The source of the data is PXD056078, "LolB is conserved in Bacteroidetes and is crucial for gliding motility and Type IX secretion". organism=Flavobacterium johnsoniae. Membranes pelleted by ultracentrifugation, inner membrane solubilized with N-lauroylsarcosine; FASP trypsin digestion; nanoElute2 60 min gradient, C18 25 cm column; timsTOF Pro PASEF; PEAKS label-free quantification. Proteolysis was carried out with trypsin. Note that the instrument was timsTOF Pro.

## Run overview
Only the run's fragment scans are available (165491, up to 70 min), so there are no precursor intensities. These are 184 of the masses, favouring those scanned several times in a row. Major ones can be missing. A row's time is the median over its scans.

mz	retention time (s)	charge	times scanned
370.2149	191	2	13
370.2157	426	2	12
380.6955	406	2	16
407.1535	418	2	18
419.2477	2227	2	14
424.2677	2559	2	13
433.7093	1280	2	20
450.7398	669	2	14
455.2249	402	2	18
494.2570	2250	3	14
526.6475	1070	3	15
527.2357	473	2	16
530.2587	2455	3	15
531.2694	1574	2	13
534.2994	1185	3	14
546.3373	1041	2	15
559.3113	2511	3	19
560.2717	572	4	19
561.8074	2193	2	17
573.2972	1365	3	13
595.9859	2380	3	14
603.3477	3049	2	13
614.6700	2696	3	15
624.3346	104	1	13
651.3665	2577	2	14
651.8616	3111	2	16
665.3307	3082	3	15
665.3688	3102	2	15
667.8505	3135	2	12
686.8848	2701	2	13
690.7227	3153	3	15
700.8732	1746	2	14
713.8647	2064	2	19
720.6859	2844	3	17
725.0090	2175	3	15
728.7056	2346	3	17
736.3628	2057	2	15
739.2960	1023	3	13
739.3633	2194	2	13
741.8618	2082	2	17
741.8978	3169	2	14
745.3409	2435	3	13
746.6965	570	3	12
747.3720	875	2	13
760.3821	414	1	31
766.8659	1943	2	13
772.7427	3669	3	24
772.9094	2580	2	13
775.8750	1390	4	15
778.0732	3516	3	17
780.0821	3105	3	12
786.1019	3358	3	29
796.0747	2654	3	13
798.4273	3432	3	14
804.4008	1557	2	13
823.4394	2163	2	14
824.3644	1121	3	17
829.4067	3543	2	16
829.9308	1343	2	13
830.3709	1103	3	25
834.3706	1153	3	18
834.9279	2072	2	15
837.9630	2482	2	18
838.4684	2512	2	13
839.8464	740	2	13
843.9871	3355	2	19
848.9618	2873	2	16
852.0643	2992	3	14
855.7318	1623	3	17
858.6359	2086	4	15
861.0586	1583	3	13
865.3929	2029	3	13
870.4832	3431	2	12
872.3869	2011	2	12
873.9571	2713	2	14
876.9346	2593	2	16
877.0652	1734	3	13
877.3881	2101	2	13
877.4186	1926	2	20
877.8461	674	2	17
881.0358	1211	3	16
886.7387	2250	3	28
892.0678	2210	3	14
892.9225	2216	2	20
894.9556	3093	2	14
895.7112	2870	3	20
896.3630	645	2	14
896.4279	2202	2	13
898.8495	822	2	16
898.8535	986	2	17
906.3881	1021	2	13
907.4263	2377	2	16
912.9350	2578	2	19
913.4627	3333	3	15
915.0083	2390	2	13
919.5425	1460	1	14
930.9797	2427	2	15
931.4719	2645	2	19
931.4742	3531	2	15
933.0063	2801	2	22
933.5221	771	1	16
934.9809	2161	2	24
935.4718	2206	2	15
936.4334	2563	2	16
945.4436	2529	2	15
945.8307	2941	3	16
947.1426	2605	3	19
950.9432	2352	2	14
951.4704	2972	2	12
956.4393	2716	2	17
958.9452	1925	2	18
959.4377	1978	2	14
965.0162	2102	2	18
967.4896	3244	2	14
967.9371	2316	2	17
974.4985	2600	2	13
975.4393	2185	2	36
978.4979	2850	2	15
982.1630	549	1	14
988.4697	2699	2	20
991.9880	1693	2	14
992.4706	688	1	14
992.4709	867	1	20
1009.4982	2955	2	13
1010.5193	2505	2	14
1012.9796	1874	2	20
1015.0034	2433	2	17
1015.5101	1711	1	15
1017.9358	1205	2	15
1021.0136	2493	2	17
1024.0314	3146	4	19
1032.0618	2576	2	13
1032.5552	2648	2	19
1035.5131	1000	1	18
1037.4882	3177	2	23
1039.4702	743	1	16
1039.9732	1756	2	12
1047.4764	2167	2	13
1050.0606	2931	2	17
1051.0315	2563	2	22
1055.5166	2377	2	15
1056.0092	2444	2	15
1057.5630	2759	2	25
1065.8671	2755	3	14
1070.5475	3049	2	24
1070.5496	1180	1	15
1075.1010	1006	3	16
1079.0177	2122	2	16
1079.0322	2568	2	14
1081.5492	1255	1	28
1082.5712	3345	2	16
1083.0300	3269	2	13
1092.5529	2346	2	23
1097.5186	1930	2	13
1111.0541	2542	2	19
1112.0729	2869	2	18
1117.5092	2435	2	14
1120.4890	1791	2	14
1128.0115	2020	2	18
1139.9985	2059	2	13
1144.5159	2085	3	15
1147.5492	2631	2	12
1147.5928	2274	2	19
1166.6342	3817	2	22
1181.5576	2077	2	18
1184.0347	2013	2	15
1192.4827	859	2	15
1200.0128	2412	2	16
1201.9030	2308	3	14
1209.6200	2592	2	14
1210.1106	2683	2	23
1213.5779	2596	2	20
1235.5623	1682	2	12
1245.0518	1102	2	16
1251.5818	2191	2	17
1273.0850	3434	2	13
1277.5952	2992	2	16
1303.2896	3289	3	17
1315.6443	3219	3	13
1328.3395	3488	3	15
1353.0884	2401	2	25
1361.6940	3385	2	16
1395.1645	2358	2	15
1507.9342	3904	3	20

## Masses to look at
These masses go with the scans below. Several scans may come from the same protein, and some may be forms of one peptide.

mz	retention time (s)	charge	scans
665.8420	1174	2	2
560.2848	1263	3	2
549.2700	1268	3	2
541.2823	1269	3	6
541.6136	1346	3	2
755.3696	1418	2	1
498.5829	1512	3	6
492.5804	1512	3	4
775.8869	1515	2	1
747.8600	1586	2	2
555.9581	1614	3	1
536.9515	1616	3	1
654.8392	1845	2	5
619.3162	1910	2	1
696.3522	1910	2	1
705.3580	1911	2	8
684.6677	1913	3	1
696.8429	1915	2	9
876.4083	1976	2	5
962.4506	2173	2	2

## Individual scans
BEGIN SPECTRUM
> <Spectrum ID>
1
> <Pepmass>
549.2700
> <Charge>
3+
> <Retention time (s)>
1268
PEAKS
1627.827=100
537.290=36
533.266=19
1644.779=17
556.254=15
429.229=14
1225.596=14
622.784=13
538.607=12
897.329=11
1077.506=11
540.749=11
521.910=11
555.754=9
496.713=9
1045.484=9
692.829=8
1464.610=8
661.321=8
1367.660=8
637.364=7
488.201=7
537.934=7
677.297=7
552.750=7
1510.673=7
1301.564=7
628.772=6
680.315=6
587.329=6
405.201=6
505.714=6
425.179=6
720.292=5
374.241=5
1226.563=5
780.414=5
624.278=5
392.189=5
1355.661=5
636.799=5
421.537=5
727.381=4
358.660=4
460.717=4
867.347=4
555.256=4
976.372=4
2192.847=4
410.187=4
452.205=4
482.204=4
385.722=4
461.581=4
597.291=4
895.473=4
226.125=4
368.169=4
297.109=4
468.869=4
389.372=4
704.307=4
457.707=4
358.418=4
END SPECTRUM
Candidate peptides:
1. KYHLGQDGSVYLNK + an aluminium ion in place of three protons (+23.958 Da) (site open) (0.40)
2. none of these (0.60)
From: RagB/SusD domain protein (Fjoh_4815, A5FAF6), if the peptide is right
Identified fragments:
y(3)	374.241
b(7)-NH3^2+	425.179
b(3)	429.229
b(9)-H2O^2+	496.713
b(9)^2+	505.714
y(10)^2+	552.750
b(10)^2+	555.256
b(6)	727.381
y(7)	780.414

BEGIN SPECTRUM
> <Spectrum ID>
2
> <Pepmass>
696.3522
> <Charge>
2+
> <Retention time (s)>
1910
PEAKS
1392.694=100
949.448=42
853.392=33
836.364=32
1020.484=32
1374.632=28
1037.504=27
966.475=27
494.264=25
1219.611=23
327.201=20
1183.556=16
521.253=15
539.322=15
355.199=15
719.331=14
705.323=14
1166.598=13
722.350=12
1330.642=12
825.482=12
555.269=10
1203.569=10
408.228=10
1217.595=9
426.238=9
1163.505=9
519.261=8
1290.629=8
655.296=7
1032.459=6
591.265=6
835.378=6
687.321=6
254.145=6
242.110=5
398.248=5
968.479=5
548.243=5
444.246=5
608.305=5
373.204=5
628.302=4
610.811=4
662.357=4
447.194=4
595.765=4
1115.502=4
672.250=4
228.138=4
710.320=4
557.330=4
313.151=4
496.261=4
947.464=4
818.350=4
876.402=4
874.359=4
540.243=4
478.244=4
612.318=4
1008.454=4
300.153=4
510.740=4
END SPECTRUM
Candidate peptides:
1. TAS[-18.0106]LAIMNNPSYK (0.80)
2. T[-18.0106]ASLAIMNNPSYK (0.10)
The fragments leave the site open.
From: RagB/SusD domain protein (Fjoh_4815, A5FAF6)
Identified fragments (top candidate):
b(3)	242.110
b(4)	355.199
b(5)-H2O	408.228
b(5)	426.238
y(4)	494.264
y(9)-NH3^2+	510.740
y(9)^2+	519.261
b(6)	539.322
y(5)	608.305
y(6)-NH3	705.323
y(6)	722.350
y(7)-H2O	835.378
y(7)-NH3	836.364
y(7)	853.392
y(8)-NH3	949.448
y(8)	966.475
y(9)-NH3	1020.484
y(9)	1037.504
y(11)	1219.611

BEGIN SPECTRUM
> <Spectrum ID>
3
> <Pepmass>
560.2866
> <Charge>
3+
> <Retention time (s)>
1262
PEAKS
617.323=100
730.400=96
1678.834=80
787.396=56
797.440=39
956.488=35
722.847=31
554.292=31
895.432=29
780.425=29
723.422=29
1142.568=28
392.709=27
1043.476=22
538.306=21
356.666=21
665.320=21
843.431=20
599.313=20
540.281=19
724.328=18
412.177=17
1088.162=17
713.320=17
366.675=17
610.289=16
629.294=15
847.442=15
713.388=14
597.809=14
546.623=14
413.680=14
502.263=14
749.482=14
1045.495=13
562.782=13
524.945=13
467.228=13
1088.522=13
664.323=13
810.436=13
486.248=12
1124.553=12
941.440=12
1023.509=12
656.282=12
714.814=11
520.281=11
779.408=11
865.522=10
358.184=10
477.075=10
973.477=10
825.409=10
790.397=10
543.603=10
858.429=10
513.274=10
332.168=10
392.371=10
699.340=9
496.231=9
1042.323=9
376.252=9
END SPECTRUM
Candidate peptides:
1. K[+57.0215]YHLGQDGSVYLNK (0.20)
2. KYH[+57.0215]LGQDGSVYLNK (0.20)
3. none of these (0.60)
The fragments leave the site open.
From: RagB/SusD domain protein (Fjoh_4815, A5FAF6), if the peptide is right
Identified fragments (top candidate):
b(6)^2+	392.709
b(3)	486.248
y(4)-NH3	520.281
p-H2O^3+	554.292
b(10)-H2O^2+	562.782
y(7)	780.425
y(9)	1023.509
b(9)	1043.476
b(10)-H2O	1124.553
b(10)	1142.568

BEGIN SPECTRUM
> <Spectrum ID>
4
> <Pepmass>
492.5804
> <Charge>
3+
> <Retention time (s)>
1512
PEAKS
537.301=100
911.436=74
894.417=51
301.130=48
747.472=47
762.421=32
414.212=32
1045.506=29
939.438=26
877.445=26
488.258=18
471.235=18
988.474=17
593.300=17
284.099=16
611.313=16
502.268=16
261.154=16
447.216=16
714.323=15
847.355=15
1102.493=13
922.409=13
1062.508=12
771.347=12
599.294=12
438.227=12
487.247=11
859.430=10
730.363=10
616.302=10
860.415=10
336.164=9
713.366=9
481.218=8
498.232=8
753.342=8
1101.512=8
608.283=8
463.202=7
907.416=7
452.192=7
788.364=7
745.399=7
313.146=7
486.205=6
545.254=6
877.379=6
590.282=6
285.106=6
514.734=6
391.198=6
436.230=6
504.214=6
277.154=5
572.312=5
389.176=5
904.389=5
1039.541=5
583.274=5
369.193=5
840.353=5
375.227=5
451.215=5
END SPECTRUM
Candidate peptides:
1. YHLGQDGS[-18.0106]VYLNK (0.85)
2. none of these (0.15)
From: RagB/SusD domain protein (Fjoh_4815, A5FAF6)
Identified fragments:
y(2)	261.154
YL internal	277.154
b(2)	301.130
YLN internal	391.198
b(3)	414.212
HLGQ internal	436.230
y(12)^3+	438.227
b(4)	471.235
y(4)	537.301
b(5)	599.294
b(11)^2+	608.283
b(6)	714.323
y(7)-NH3	745.399
b(7)-H2O	753.342
y(7)	762.421
b(7)	771.347
b(8)	840.353
y(8)-H2O	859.430
y(8)-NH3	860.415
y(8)	877.445
a(9)	911.436
b(9)-NH3	922.409
b(9)	939.438
y(9)-NH3	988.474
y(10)-NH3	1045.506
y(10)	1062.508
b(10)	1102.493

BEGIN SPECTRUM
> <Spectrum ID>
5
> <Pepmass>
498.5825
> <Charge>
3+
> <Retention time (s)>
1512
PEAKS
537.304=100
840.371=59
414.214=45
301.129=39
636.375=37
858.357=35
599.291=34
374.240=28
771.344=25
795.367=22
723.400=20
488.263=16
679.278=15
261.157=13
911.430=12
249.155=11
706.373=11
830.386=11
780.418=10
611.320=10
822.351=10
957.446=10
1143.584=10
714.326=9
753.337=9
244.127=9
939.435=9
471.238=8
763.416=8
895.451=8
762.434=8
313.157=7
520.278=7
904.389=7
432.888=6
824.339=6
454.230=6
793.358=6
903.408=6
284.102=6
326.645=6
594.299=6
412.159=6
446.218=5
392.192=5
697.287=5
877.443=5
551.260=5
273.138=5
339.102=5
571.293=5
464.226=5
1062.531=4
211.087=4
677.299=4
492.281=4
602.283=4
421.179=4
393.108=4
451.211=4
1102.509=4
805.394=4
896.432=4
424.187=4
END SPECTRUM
Relative to scan 4, the neutral mass is about 18.01 Da heavier. Shared peaks include scan 4's b(2), b(3), b(4), b(5), b(6), b(7), y(2) and y(4). Shifted by that mass: scan 4's b(8) to 858.357, b(9) to 957.446, y(7) to 780.418, y(8) to 895.451.
Candidate peptides:
1. YHLGQDGSVYLNK (0.99)
From: RagB/SusD domain protein (Fjoh_4815, A5FAF6)
Identified fragments:
y(2)-NH3	244.127
y(2)	261.157
a(2)	273.138
b(2)	301.129
y(3)	374.240
b(3)	414.214
b(8)-NH3^2+	421.179
b(4)	471.238
y(4)-NH3	520.278
y(4)	537.304
b(5)	599.291
y(5)	636.375
b(6)-NH3	697.287
y(6)-NH3	706.373
b(6)	714.326
y(6)	723.400
b(7)-H2O	753.337
b(7)	771.344
y(7)	780.418
b(8)-H2O	840.371
b(8)	858.357
y(8)-H2O	877.443
y(8)	895.451
b(9)-H2O	939.435
b(9)	957.446
y(10)-H2O	1062.531
b(10)-H2O	1102.509

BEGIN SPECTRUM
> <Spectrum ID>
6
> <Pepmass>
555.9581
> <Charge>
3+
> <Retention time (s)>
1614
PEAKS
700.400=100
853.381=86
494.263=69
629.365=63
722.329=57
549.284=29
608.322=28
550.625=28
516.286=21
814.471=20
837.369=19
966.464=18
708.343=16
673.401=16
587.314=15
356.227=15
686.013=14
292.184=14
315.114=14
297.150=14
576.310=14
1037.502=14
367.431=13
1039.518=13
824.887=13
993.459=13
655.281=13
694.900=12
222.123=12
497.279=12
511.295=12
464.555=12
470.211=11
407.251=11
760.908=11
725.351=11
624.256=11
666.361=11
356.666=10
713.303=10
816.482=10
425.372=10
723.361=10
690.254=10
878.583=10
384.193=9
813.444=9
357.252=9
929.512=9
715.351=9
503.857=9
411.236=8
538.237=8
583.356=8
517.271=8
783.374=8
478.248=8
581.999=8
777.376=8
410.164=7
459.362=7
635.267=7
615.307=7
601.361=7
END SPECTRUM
Candidate peptides:
1. AK[+57.0215]TASLAIMNNPSYK (0.30)
2. [+57.0215]-AKTASLAIMNNPSYK (0.10)
3. none of these (0.60)
The fragments leave the site open.
From: RagB/SusD domain protein (Fjoh_4815, A5FAF6), if the peptide is right
Identified fragments (top candidate):
b(8)^2+	407.251
b(4)-H2O	411.236
y(4)	494.263
b(5)	516.286
b(6)	629.365
b(7)	700.400
y(7)	853.381
y(8)	966.464
y(9)	1037.502

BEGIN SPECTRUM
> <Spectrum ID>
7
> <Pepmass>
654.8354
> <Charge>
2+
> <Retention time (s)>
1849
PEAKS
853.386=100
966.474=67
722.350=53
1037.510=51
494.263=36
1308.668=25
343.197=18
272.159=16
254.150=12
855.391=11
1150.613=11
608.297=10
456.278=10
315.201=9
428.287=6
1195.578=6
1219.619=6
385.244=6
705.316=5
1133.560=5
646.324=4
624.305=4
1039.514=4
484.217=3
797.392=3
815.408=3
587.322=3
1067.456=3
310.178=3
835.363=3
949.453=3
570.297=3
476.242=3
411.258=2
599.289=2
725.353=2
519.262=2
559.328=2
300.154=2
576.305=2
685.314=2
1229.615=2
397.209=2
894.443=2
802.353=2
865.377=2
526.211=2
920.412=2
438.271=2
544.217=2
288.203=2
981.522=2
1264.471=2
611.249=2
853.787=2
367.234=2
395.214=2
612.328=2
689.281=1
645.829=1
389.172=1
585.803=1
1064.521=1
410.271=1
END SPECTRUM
Candidate peptides:
1. ASLAIMNNPSYK (0.99)
From: RagB/SusD domain protein (Fjoh_4815, A5FAF6)
Identified fragments:
b(3)-H2O	254.150
b(3)	272.159
y(2)	310.178
a(4)	315.201
b(4)	343.197
SLAI internal	385.244
y(3)	397.209
a(5)	428.287
b(5)-H2O	438.271
b(5)	456.278
y(4)-H2O	476.242
y(4)	494.263
y(9)^2+	519.262
a(6)	559.328
b(6)	587.322
y(5)	608.297
p-H2O^2+	645.829
p-NH3^2+	646.324
y(6)-NH3	705.316
y(6)	722.350
b(8)-H2O	797.392
b(8)	815.408
y(7)-H2O	835.363
y(7)	853.386
b(9)-H2O	894.443
y(8)-NH3	949.453
y(8)	966.474
y(9)	1037.510
y(10)-NH3	1133.560
y(10)	1150.613
y(11)-H2O	1219.619
p	1308.668

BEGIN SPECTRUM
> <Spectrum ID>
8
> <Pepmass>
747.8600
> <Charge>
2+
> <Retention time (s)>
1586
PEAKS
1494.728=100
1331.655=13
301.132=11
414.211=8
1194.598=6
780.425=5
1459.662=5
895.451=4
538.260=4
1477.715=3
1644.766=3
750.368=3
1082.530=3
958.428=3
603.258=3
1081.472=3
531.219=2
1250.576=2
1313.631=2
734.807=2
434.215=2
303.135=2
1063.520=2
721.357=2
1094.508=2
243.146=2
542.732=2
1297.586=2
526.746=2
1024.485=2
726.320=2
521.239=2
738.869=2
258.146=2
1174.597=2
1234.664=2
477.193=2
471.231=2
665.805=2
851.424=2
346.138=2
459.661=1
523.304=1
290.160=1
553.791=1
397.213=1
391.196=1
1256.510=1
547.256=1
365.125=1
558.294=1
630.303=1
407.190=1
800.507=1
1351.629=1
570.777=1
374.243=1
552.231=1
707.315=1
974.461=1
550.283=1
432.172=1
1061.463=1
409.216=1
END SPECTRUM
Relative to scan 5, this peptide measures about 0.98 Da heavier. Shared peaks include that scan's b(2), b(3), b(4), y(3), y(7) and y(8). Moved by the same mass: that scan's b(9) to 958.428.
Candidate peptides:
1. YHLGQ[+0.9840]DGSVYLNK (0.99)
From: RagB/SusD domain protein (Fjoh_4815, A5FAF6)
Identified fragments:
y(2)-H2O	243.146
b(2)	301.132
y(3)	374.243
YLN internal	391.196
GSVY internal	407.190
b(3)	414.211
b(4)	471.231
b(12)-H2O^2+	665.805
p-H2O^2+	738.869
y(7)	780.425
y(8)	895.451
b(9)	958.428
y(9)	1024.485
y(10)-H2O	1063.520
y(11)	1194.598
y(12)-H2O	1313.631
y(12)	1331.655
p	1494.728

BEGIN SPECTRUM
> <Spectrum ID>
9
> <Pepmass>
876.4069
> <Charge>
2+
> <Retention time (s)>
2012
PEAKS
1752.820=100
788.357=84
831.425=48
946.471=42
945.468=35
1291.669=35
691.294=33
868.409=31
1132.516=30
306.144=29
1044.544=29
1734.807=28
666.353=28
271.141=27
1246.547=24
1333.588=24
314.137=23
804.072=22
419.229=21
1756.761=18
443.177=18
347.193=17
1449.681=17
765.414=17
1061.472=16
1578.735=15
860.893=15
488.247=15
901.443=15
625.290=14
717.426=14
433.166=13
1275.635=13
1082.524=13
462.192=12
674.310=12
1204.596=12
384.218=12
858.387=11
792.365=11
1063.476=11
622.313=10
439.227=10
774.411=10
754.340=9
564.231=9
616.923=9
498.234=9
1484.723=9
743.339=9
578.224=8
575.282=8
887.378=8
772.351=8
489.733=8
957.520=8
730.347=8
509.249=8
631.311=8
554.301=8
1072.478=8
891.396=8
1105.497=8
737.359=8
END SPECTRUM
Candidate peptides:
1. YAALSNAC[+57.0215]LYEGTYR (0.99)
From: RagB/SusD domain protein (Fjoh_4815, A5FAF6)
Identified fragments:
b(3)	306.144
b(4)	419.229
y(3)	439.227
b(5)-H2O	488.247
y(5)	625.290
b(7)-NH3	674.310
y(6)	788.357
y(7)	901.443
y(8)	1061.472
y(9)	1132.516
y(10)	1246.547
y(11)	1333.588

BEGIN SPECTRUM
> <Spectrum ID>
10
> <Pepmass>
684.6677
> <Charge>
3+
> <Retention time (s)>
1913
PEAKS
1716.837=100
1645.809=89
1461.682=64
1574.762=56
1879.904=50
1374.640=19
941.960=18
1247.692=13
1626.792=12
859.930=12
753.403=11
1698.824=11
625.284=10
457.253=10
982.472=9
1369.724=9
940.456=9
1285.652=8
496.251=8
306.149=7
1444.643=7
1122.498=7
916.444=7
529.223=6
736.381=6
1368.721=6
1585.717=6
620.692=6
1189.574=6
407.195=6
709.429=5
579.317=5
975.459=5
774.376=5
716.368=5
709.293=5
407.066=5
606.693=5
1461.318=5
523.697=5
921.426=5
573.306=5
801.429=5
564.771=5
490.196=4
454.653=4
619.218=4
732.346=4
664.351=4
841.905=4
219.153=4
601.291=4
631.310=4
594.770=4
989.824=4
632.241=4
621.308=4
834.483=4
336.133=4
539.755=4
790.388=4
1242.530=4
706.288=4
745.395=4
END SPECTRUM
Candidate peptides:
1. TAYAALSNAC[+57.0215]LYEGTYRK (0.99)
From: RagB/SusD domain protein (Fjoh_4815, A5FAF6)
Identified fragments:
b(4)	407.195
b(6)-H2O	573.306
y(6)	753.403
b(8)-H2O	774.376
y(7)	916.444
y(16)^2+	940.456
y(9)	1189.574
y(11)	1374.640
y(12)-NH3	1444.643
y(12)	1461.682
y(13)	1574.762
y(14)	1645.809
y(15)-H2O	1698.824
y(15)	1716.837
y(16)	1879.904

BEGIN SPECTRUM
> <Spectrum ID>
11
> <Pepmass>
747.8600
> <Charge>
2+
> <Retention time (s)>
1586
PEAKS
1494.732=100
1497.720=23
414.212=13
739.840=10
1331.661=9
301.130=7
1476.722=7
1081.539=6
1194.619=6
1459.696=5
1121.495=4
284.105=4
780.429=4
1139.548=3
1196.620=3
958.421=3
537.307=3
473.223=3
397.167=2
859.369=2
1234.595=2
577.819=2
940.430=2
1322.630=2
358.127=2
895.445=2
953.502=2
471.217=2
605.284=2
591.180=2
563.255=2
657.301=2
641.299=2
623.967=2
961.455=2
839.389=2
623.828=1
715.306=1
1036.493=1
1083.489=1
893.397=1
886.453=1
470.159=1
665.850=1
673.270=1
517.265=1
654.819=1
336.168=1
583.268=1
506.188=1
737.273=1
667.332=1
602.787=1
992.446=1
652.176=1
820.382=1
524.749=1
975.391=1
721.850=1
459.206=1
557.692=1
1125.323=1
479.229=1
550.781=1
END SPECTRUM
Same precursor as scan 8 and at about the same time. Shared peaks include that scan's b(2), b(3), b(9), y(7), y(8), y(11) and y(12).
Candidate peptides:
1. YHLGQ[+0.9840]DGSVYLNK (0.95)
From: RagB/SusD domain protein (Fjoh_4815, A5FAF6)
Identified fragments:
b(2)	301.130
b(3)	414.212
y(4)	537.307
b(6)	715.306
y(7)	780.429
b(8)	859.369
y(8)	895.445
b(9)-H2O	940.430
b(9)	958.421
b(10)	1121.495
y(11)	1194.619
b(11)	1234.595
y(12)	1331.661
p	1494.732

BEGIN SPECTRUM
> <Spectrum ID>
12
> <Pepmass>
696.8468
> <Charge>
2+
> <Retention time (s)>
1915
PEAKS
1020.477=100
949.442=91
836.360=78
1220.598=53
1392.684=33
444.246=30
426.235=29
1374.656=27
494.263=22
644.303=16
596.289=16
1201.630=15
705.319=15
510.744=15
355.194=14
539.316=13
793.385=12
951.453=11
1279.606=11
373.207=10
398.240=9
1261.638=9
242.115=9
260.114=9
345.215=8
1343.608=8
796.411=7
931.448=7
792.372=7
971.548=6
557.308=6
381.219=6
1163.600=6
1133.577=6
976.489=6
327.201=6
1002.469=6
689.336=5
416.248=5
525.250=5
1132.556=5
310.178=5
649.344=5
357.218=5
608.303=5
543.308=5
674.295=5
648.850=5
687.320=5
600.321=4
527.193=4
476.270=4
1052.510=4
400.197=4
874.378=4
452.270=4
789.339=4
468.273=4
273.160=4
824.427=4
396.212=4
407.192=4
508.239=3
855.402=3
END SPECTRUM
Against scan 7, this peptide measures about 84.02 Da heavier. Shared peaks include scan 7's y(2), y(4) and y(5).
Candidate peptides:
1. TASLAIMN[-17.0265]NPSYK (0.70)
2. none of these (0.30)
From: RagB/SusD domain protein (Fjoh_4815, A5FAF6), if the peptide is right
Identified fragments:
b(3)-H2O	242.115
y(2)	310.178
a(4)	345.215
b(4)-H2O	355.194
b(4)	373.207
a(5)	416.248
b(5)-H2O	426.235
b(5)	444.246
y(4)	494.263
y(9)^2+	510.744
b(6)-H2O	539.316
y(5)	608.303
y(6)	705.319
y(7)	836.360
y(8)	949.442
y(9)-H2O	1002.469
y(9)	1020.477
y(10)	1133.577
y(11)	1220.598
p	1392.684

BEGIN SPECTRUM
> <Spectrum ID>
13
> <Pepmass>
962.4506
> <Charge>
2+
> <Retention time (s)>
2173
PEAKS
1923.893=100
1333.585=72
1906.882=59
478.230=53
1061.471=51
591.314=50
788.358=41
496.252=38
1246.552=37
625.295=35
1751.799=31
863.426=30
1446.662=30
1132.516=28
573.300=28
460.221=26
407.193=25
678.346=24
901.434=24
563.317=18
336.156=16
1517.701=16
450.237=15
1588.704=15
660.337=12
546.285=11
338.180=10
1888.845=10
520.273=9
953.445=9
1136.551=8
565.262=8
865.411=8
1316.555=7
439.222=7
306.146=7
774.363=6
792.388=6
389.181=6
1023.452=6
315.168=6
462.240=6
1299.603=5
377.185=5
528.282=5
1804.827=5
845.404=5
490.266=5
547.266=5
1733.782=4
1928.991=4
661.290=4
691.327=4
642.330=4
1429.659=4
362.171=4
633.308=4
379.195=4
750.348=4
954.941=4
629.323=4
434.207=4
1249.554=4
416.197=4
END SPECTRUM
Compared with scan 10, this peptide measures about 128.09 Da lighter. Shared peaks include scan 10's b(4). Moved by the same mass: that scan's y(6) to 625.295 (y(5) here), y(7) to 788.358 (y(6) here), y(9) to 1061.471 (y(8) here), y(11) to 1246.552 (y(10) here), y(12) to 1333.585 (y(11) here).
Candidate peptides:
1. TAYAALSNAC[+57.0215]LYEGTYR (0.99)
From: RagB/SusD domain protein (Fjoh_4815, A5FAF6)
Identified fragments:
AYA internal	306.146
LSN internal	315.168
b(3)	336.156
y(2)	338.180
AYAA internal	377.185
a(4)	379.195
b(4)-H2O	389.181
b(4)	407.193
a(5)	450.237
b(5)-H2O	460.221
b(5)	478.230
y(4)	496.252
a(6)	563.317
b(6)-H2O	573.300
b(6)	591.314
y(5)	625.295
b(7)-H2O	660.337
b(7)	678.346
y(13)-H2O^2+	750.348
y(6)	788.358
b(8)	792.388
b(9)	863.426
y(7)	901.434
p-H2O^2+	953.445
b(10)	1023.452
y(8)	1061.471
y(9)	1132.516
b(11)	1136.551
y(10)	1246.552
b(12)	1299.603
y(11)-NH3	1316.555
y(11)	1333.585
y(12)	1446.662
y(13)	1517.701
y(15)-H2O	1733.782
y(15)	1751.799
y(16)-H2O	1804.827
p	1923.893

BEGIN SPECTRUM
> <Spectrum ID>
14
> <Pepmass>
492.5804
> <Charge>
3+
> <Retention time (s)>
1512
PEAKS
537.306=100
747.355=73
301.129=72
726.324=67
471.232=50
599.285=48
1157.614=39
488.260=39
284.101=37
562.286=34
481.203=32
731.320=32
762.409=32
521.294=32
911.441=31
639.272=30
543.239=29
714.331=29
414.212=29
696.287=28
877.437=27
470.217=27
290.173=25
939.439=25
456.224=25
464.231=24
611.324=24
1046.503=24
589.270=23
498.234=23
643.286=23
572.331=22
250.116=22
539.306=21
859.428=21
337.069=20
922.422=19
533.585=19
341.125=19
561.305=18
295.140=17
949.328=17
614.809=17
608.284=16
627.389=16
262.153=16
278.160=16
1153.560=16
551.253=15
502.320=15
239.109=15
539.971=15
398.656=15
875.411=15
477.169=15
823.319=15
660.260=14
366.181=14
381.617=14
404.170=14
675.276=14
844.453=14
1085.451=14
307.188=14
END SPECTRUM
Same precursor as scan 4 and at about the same time. The peaks in common include that scan's b(4), b(5), b(6), b(9), b(11)^2+, y(4), y(7) and y(8).
Candidate peptides:
1. YHLGQDGS[-18.0106]VYLNK (0.70)
2. YHLGQD[-18.0106]GSVYLNK (0.15)
3. none of these (0.15)
The fragments leave the site open.
From: RagB/SusD domain protein (Fjoh_4815, A5FAF6)
Identified fragments (top candidate):
b(2)	301.129
b(3)	414.212
b(9)^2+	470.217
b(4)	471.232
y(4)	537.306
b(10)-NH3^2+	543.239
b(5)	599.285
b(11)^2+	608.284
b(6)	714.331
y(7)	762.409
b(8)-NH3	823.319
y(8)-H2O	859.428
y(8)	877.437
b(9)	939.439
b(10)-NH3	1085.451

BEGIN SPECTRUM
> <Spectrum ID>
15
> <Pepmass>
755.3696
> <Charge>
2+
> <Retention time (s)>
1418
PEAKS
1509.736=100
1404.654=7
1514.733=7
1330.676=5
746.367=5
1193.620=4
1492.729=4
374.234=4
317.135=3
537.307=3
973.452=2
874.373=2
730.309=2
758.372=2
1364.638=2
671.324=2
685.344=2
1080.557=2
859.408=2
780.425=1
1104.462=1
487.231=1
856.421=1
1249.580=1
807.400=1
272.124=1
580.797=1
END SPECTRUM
Against scan 5, the neutral mass is about 16.00 Da heavier. Shared peaks include scan 5's y(3), y(4) and y(7). Shifted by that mass: scan 5's b(4) to 487.231, b(6) to 730.309, b(8) to 874.373, b(9) to 973.452.
Candidate peptides:
1. YH[+15.9949]LGQDGSVYLNK (0.60)
2. none of these (0.40)
From: RagB/SusD domain protein (Fjoh_4815, A5FAF6), if the peptide is right
Identified fragments:
y(3)	374.234
b(4)	487.231
y(4)	537.307
b(6)	730.309
p-H2O^2+	746.367
y(7)	780.425
b(8)	874.373
b(9)	973.452
y(11)	1193.620
b(11)	1249.580
p	1509.736

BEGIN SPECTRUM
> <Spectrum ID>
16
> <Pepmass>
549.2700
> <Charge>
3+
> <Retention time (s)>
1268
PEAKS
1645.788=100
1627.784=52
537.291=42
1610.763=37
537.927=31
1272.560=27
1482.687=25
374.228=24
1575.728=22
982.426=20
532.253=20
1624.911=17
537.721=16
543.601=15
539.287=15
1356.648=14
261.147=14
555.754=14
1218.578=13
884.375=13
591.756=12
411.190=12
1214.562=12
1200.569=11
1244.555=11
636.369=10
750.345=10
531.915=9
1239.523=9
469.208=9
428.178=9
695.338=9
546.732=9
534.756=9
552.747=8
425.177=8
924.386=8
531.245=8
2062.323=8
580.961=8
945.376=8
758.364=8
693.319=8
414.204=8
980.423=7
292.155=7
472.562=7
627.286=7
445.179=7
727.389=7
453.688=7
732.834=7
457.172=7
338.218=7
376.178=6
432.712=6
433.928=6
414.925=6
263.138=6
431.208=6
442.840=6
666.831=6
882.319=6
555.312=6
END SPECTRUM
Candidate peptides:
1. KYHLGQDGSVYLNK + an aluminium ion in place of three protons (+23.958 Da) (site open) (0.40)
2. none of these (0.60)
From: RagB/SusD domain protein (Fjoh_4815, A5FAF6), if the peptide is right
Identified fragments:
b(7)-NH3^2+	425.177
b(8)-NH3^2+	453.688
b(10)-NH3^2+	546.732
y(10)^2+	552.747
y(5)	636.369
b(12)^2+	693.319
b(6)	727.389
b(13)^2+	750.345
a(11)	1244.555
b(11)	1272.560
p	1645.788

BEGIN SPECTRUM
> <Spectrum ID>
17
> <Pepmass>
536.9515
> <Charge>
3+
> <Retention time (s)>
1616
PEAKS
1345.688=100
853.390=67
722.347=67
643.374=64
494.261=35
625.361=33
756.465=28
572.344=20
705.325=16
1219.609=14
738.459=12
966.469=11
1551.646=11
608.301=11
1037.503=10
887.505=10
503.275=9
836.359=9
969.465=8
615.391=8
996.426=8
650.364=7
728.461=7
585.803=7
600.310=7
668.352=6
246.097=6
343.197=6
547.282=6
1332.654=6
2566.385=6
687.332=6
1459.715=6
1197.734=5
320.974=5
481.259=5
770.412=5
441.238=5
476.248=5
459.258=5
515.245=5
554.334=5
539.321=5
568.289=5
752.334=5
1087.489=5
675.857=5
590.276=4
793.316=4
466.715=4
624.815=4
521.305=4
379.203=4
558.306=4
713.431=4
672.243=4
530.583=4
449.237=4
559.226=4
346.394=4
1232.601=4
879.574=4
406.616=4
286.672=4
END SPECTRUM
Compared with scan 7, this peptide measures about 300.18 Da heavier. Shared peaks include that scan's y(4), y(5), y(6), y(7), y(8) and y(9). Shifted by that mass: scan 7's b(3) to 572.344 (b(6) here), b(4) to 643.374 (b(7) here), b(5) to 756.465 (b(8) here), b(6) to 887.505 (b(9) here).
Candidate peptides:
1. AKTASLAIMNNPSYK (0.99)
From: RagB/SusD domain protein (Fjoh_4815, A5FAF6)
Identified fragments:
b(6)^2+	286.672
ASLA internal	343.197
y(3)-H2O	379.203
b(5)-H2O	441.238
b(5)	459.258
y(4)-H2O	476.248
y(4)	494.261
b(6)-H2O	554.334
b(11)^2+	558.306
b(6)	572.344
y(5)	608.301
b(7)-H2O	625.361
b(7)	643.374
y(6)-NH3	705.325
y(6)	722.347
b(8)-H2O	738.459
b(8)	756.465
y(7)-NH3	836.359
y(7)	853.390
b(9)	887.505
y(8)	966.469
y(9)	1037.503
y(11)-H2O	1219.609

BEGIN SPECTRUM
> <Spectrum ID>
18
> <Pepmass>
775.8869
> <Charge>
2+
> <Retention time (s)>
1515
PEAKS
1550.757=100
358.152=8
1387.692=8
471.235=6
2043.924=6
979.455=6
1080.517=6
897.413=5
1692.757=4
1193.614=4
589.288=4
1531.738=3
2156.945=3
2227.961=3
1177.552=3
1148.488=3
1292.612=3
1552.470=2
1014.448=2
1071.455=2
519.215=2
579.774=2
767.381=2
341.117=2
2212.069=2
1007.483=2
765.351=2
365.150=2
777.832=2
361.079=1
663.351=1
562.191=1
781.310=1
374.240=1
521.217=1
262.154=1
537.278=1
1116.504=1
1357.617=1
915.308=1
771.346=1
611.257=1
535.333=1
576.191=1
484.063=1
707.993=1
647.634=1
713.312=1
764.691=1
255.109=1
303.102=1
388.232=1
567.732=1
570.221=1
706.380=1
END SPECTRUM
Compared with scan 8, this peptide measures about 56.05 Da heavier. Shared peaks include that scan's y(3). Shifted by that mass: scan 8's y(9) to 1080.517 (y(10) here), y(12) to 1387.692.
Candidate peptides:
1. YH[+57.0215]LGQDGSVYLNK (0.90)
From: RagB/SusD domain protein (Fjoh_4815, A5FAF6)
Identified fragments:
b(2)	358.152
y(3)	374.240
b(3)	471.235
y(6)-NH3	706.380
p-NH3^2+	767.381
b(6)	771.346
b(9)	1014.448
y(10)	1080.517
y(11)	1193.614
y(12)	1387.692
p	1550.757

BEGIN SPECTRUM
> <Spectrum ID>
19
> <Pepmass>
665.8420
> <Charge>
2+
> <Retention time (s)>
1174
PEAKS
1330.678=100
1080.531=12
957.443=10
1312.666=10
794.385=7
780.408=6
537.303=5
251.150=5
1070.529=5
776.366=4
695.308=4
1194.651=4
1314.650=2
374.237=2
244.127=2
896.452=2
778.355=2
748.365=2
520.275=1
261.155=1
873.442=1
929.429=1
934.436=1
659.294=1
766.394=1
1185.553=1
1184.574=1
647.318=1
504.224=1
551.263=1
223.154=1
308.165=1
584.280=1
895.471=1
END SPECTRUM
Relative to scan 5, this peptide measures about 163.06 Da lighter. Shared peaks include scan 5's y(2), y(3) and y(4). Shifted by that mass: scan 5's b(3) to 251.150 (b(2) here), b(6) to 551.263 (b(5) here), b(8) to 695.308 (b(7) here), b(9) to 794.385 (b(8) here).
Candidate peptides:
1. HLGQDGSVYLNK (0.99)
From: RagB/SusD domain protein (Fjoh_4815, A5FAF6)
Identified fragments:
a(2)	223.154
y(2)-NH3	244.127
b(2)	251.150
y(2)	261.155
y(3)	374.237
y(4)-NH3	520.275
y(4)	537.303
b(5)	551.263
b(11)-NH3^2+	584.280
b(7)	695.308
b(8)-H2O	776.366
b(8)	794.385
b(9)	957.443
b(10)	1070.529
y(10)	1080.531
b(11)	1184.574
p	1330.678

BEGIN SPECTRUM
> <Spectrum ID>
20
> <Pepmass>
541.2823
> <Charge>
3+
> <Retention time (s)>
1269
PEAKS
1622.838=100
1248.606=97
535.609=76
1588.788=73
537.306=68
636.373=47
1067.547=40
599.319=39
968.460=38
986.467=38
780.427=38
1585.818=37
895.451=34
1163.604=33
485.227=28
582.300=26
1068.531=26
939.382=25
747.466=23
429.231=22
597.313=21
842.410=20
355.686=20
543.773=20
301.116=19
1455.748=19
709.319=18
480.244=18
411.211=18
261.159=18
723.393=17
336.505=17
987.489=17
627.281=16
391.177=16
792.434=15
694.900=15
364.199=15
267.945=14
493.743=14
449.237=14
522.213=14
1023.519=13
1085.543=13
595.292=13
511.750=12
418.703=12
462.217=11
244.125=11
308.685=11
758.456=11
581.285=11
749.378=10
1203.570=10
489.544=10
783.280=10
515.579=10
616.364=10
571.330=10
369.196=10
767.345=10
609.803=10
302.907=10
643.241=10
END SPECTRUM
Relative to scan 5, this peptide measures about 128.10 Da heavier. The peaks in common include that scan's y(2), y(4), y(5), y(6), y(7) and y(8). Shifted by that mass: scan 5's b(2) to 429.231 (b(3) here), b(6) to 842.410 (b(7) here), b(8) to 986.467 (b(9) here), b(9) to 1085.543 (b(10) here).
Candidate peptides:
1. KYHLGQDGSVYLNK (0.99)
From: RagB/SusD domain protein (Fjoh_4815, A5FAF6)
Identified fragments:
y(2)-NH3	244.125
y(2)	261.159
GQD internal	301.116
b(6)-NH3^2+	355.686
b(6)^2+	364.199
b(3)-H2O	411.211
b(3)	429.231
b(9)-NH3^2+	485.227
b(9)^2+	493.743
p-NH3^3+	535.609
y(4)	537.306
b(5)-NH3	582.300
y(11)^2+	597.313
b(5)	599.319
y(5)	636.373
y(6)	723.393
y(7)	780.427
b(7)	842.410
y(8)	895.451
b(9)-H2O	968.460
b(9)	986.467
y(9)	1023.519
b(10)-H2O	1067.547
b(10)-NH3	1068.531
b(10)	1085.543
b(11)	1248.606

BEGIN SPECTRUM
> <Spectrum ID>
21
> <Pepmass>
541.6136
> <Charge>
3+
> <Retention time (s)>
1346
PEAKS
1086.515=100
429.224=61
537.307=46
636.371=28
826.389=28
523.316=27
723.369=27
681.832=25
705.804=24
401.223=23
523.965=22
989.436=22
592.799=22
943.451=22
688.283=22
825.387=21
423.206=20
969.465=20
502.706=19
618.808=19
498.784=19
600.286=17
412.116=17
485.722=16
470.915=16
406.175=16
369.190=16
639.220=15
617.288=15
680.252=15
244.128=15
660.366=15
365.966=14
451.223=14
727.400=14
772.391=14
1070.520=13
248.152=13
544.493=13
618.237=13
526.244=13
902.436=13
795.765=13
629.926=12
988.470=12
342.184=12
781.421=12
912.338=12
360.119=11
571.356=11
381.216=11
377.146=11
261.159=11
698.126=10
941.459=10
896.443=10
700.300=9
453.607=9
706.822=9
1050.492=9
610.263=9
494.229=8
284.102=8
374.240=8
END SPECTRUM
Candidate peptides: no reliable match

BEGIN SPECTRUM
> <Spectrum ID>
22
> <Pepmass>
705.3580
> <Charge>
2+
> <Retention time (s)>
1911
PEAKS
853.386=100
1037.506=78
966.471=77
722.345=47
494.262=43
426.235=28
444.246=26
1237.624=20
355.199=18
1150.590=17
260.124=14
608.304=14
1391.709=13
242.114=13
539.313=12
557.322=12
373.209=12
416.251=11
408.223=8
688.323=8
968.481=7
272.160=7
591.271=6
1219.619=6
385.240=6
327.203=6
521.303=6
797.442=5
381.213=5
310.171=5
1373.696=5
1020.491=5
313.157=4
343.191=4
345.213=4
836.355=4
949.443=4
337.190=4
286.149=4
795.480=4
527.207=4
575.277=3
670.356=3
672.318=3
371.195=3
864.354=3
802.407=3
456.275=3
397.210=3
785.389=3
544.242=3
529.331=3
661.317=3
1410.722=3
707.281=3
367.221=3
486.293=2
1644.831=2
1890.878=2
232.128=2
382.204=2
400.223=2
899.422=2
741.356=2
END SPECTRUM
Relative to scan 7, the neutral mass is about 101.05 Da heavier. Recurring here: scan 7's y(3), y(4), y(5), y(6), y(7), y(8), y(9) and y(10). Shifted by that mass: that scan's b(3) to 373.209 (b(4) here), b(4) to 444.246 (b(5) here), b(5) to 557.322 (b(6) here).
Candidate peptides:
1. TASLAIMNNPSYK (0.99)
From: RagB/SusD domain protein (Fjoh_4815, A5FAF6)
Identified fragments:
a(3)	232.128
b(3)-H2O	242.114
b(3)	260.124
ASL internal	272.160
y(2)	310.171
a(4)	345.213
b(4)-H2O	355.199
b(4)	373.209
y(3)	397.210
a(5)	416.251
b(5)-H2O	426.235
b(5)	444.246
y(4)	494.262
a(6)	529.331
b(6)-H2O	539.313
b(6)	557.322
y(5)-NH3	591.271
y(5)	608.304
b(7)-H2O	670.356
y(6)	722.345
b(8)-NH3	785.389
b(8)	802.407
y(7)-NH3	836.355
y(7)	853.386
b(9)-NH3	899.422
y(8)-NH3	949.443
y(8)	966.471
y(9)-NH3	1020.491
y(9)	1037.506
y(10)	1150.590
y(11)-H2O	1219.619
y(11)	1237.624

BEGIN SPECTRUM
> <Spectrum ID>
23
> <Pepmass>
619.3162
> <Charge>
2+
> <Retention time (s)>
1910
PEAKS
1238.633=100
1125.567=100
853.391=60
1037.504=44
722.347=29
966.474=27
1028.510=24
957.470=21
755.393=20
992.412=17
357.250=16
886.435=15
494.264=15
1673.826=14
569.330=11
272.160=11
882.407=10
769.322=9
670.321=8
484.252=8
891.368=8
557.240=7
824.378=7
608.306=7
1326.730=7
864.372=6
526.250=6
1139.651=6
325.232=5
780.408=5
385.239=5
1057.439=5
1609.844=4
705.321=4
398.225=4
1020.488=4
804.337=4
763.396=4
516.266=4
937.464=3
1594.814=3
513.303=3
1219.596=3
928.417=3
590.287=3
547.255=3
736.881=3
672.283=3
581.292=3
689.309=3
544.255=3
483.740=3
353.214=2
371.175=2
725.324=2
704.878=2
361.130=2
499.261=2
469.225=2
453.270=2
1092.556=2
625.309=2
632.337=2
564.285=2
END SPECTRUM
Compared with scan 7, this peptide measures about 71.04 Da lighter. Shared peaks include that scan's y(4), y(5), y(6), y(7), y(8) and y(9). Shifted by that mass, divided by the ion's charge: that scan's b(4) to 272.160 (b(3) here), b(5) to 385.239 (b(4) here), y(9)^2+ to 483.740 (y(8)^2+ here).
Candidate peptides:
1. SLAIMNNPSYK (0.99)
From: RagB/SusD domain protein (Fjoh_4815, A5FAF6)
Identified fragments:
b(3)	272.160
a(4)	357.250
b(4)	385.239
y(8)^2+	483.740
y(4)	494.264
y(5)-H2O	590.287
y(5)	608.306
y(6)-NH3	705.321
y(6)	722.347
y(7)	853.391
y(8)	966.474
y(9)-NH3	1020.488
y(9)	1037.504

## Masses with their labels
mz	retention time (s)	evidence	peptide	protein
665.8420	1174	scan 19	HLGQDGSVYLNK	RagB/SusD domain protein (A5FAF6)
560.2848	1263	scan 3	K[+57.0215]YHLGQDGSVYLNK (only a guess)	RagB/SusD domain protein (A5FAF6), if the peptide is right
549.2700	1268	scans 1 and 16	KYHLGQDGSVYLNK and an aluminium ion in place of three protons (+23.958 Da), position not fixed by the fragments (only a guess)	RagB/SusD domain protein (A5FAF6), if the peptide is right
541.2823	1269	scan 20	KYHLGQDGSVYLNK	RagB/SusD domain protein (A5FAF6)
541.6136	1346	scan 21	unknown	-
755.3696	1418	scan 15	YH[+15.9949]LGQDGSVYLNK (uncertain)	RagB/SusD domain protein (A5FAF6), if the peptide is right
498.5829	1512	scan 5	YHLGQDGSVYLNK	RagB/SusD domain protein (A5FAF6)
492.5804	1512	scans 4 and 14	YHLGQDGS[-18.0106]VYLNK	RagB/SusD domain protein (A5FAF6)
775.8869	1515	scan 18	YH[+57.0215]LGQDGSVYLNK	RagB/SusD domain protein (A5FAF6)
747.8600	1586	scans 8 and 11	YHLGQ[+0.9840]DGSVYLNK	RagB/SusD domain protein (A5FAF6)
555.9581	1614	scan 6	AK[+57.0215]TASLAIMNNPSYK (only a guess)	RagB/SusD domain protein (A5FAF6), if the peptide is right
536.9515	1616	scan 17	AKTASLAIMNNPSYK	RagB/SusD domain protein (A5FAF6)
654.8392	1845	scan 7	ASLAIMNNPSYK	RagB/SusD domain protein (A5FAF6)
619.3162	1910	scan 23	SLAIMNNPSYK	RagB/SusD domain protein (A5FAF6)
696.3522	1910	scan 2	TAS[-18.0106]LAIMNNPSYK (site uncertain)	RagB/SusD domain protein (A5FAF6)
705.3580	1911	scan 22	TASLAIMNNPSYK	RagB/SusD domain protein (A5FAF6)
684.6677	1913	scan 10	TAYAALSNAC[+57.0215]LYEGTYRK	RagB/SusD domain protein (A5FAF6)
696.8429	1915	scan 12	TASLAIMN[-17.0265]NPSYK (uncertain)	RagB/SusD domain protein (A5FAF6), if the peptide is right
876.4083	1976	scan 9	YAALSNAC[+57.0215]LYEGTYR	RagB/SusD domain protein (A5FAF6)
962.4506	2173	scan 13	TAYAALSNAC[+57.0215]LYEGTYR	RagB/SusD domain protein (A5FAF6)

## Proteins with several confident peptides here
- Scans 2, 4, 5, 7, 8, 9, 10, 11, 13, 14, 17, 18, 19, 20, 22 and 23: 10 peptides of RagB/SusD domain protein (Fjoh_4815, A5FAF6). These scans cover residues 213-258 of its 577 residues. Scans 1, 3, 6, 12, 15 and 16 may belong here too.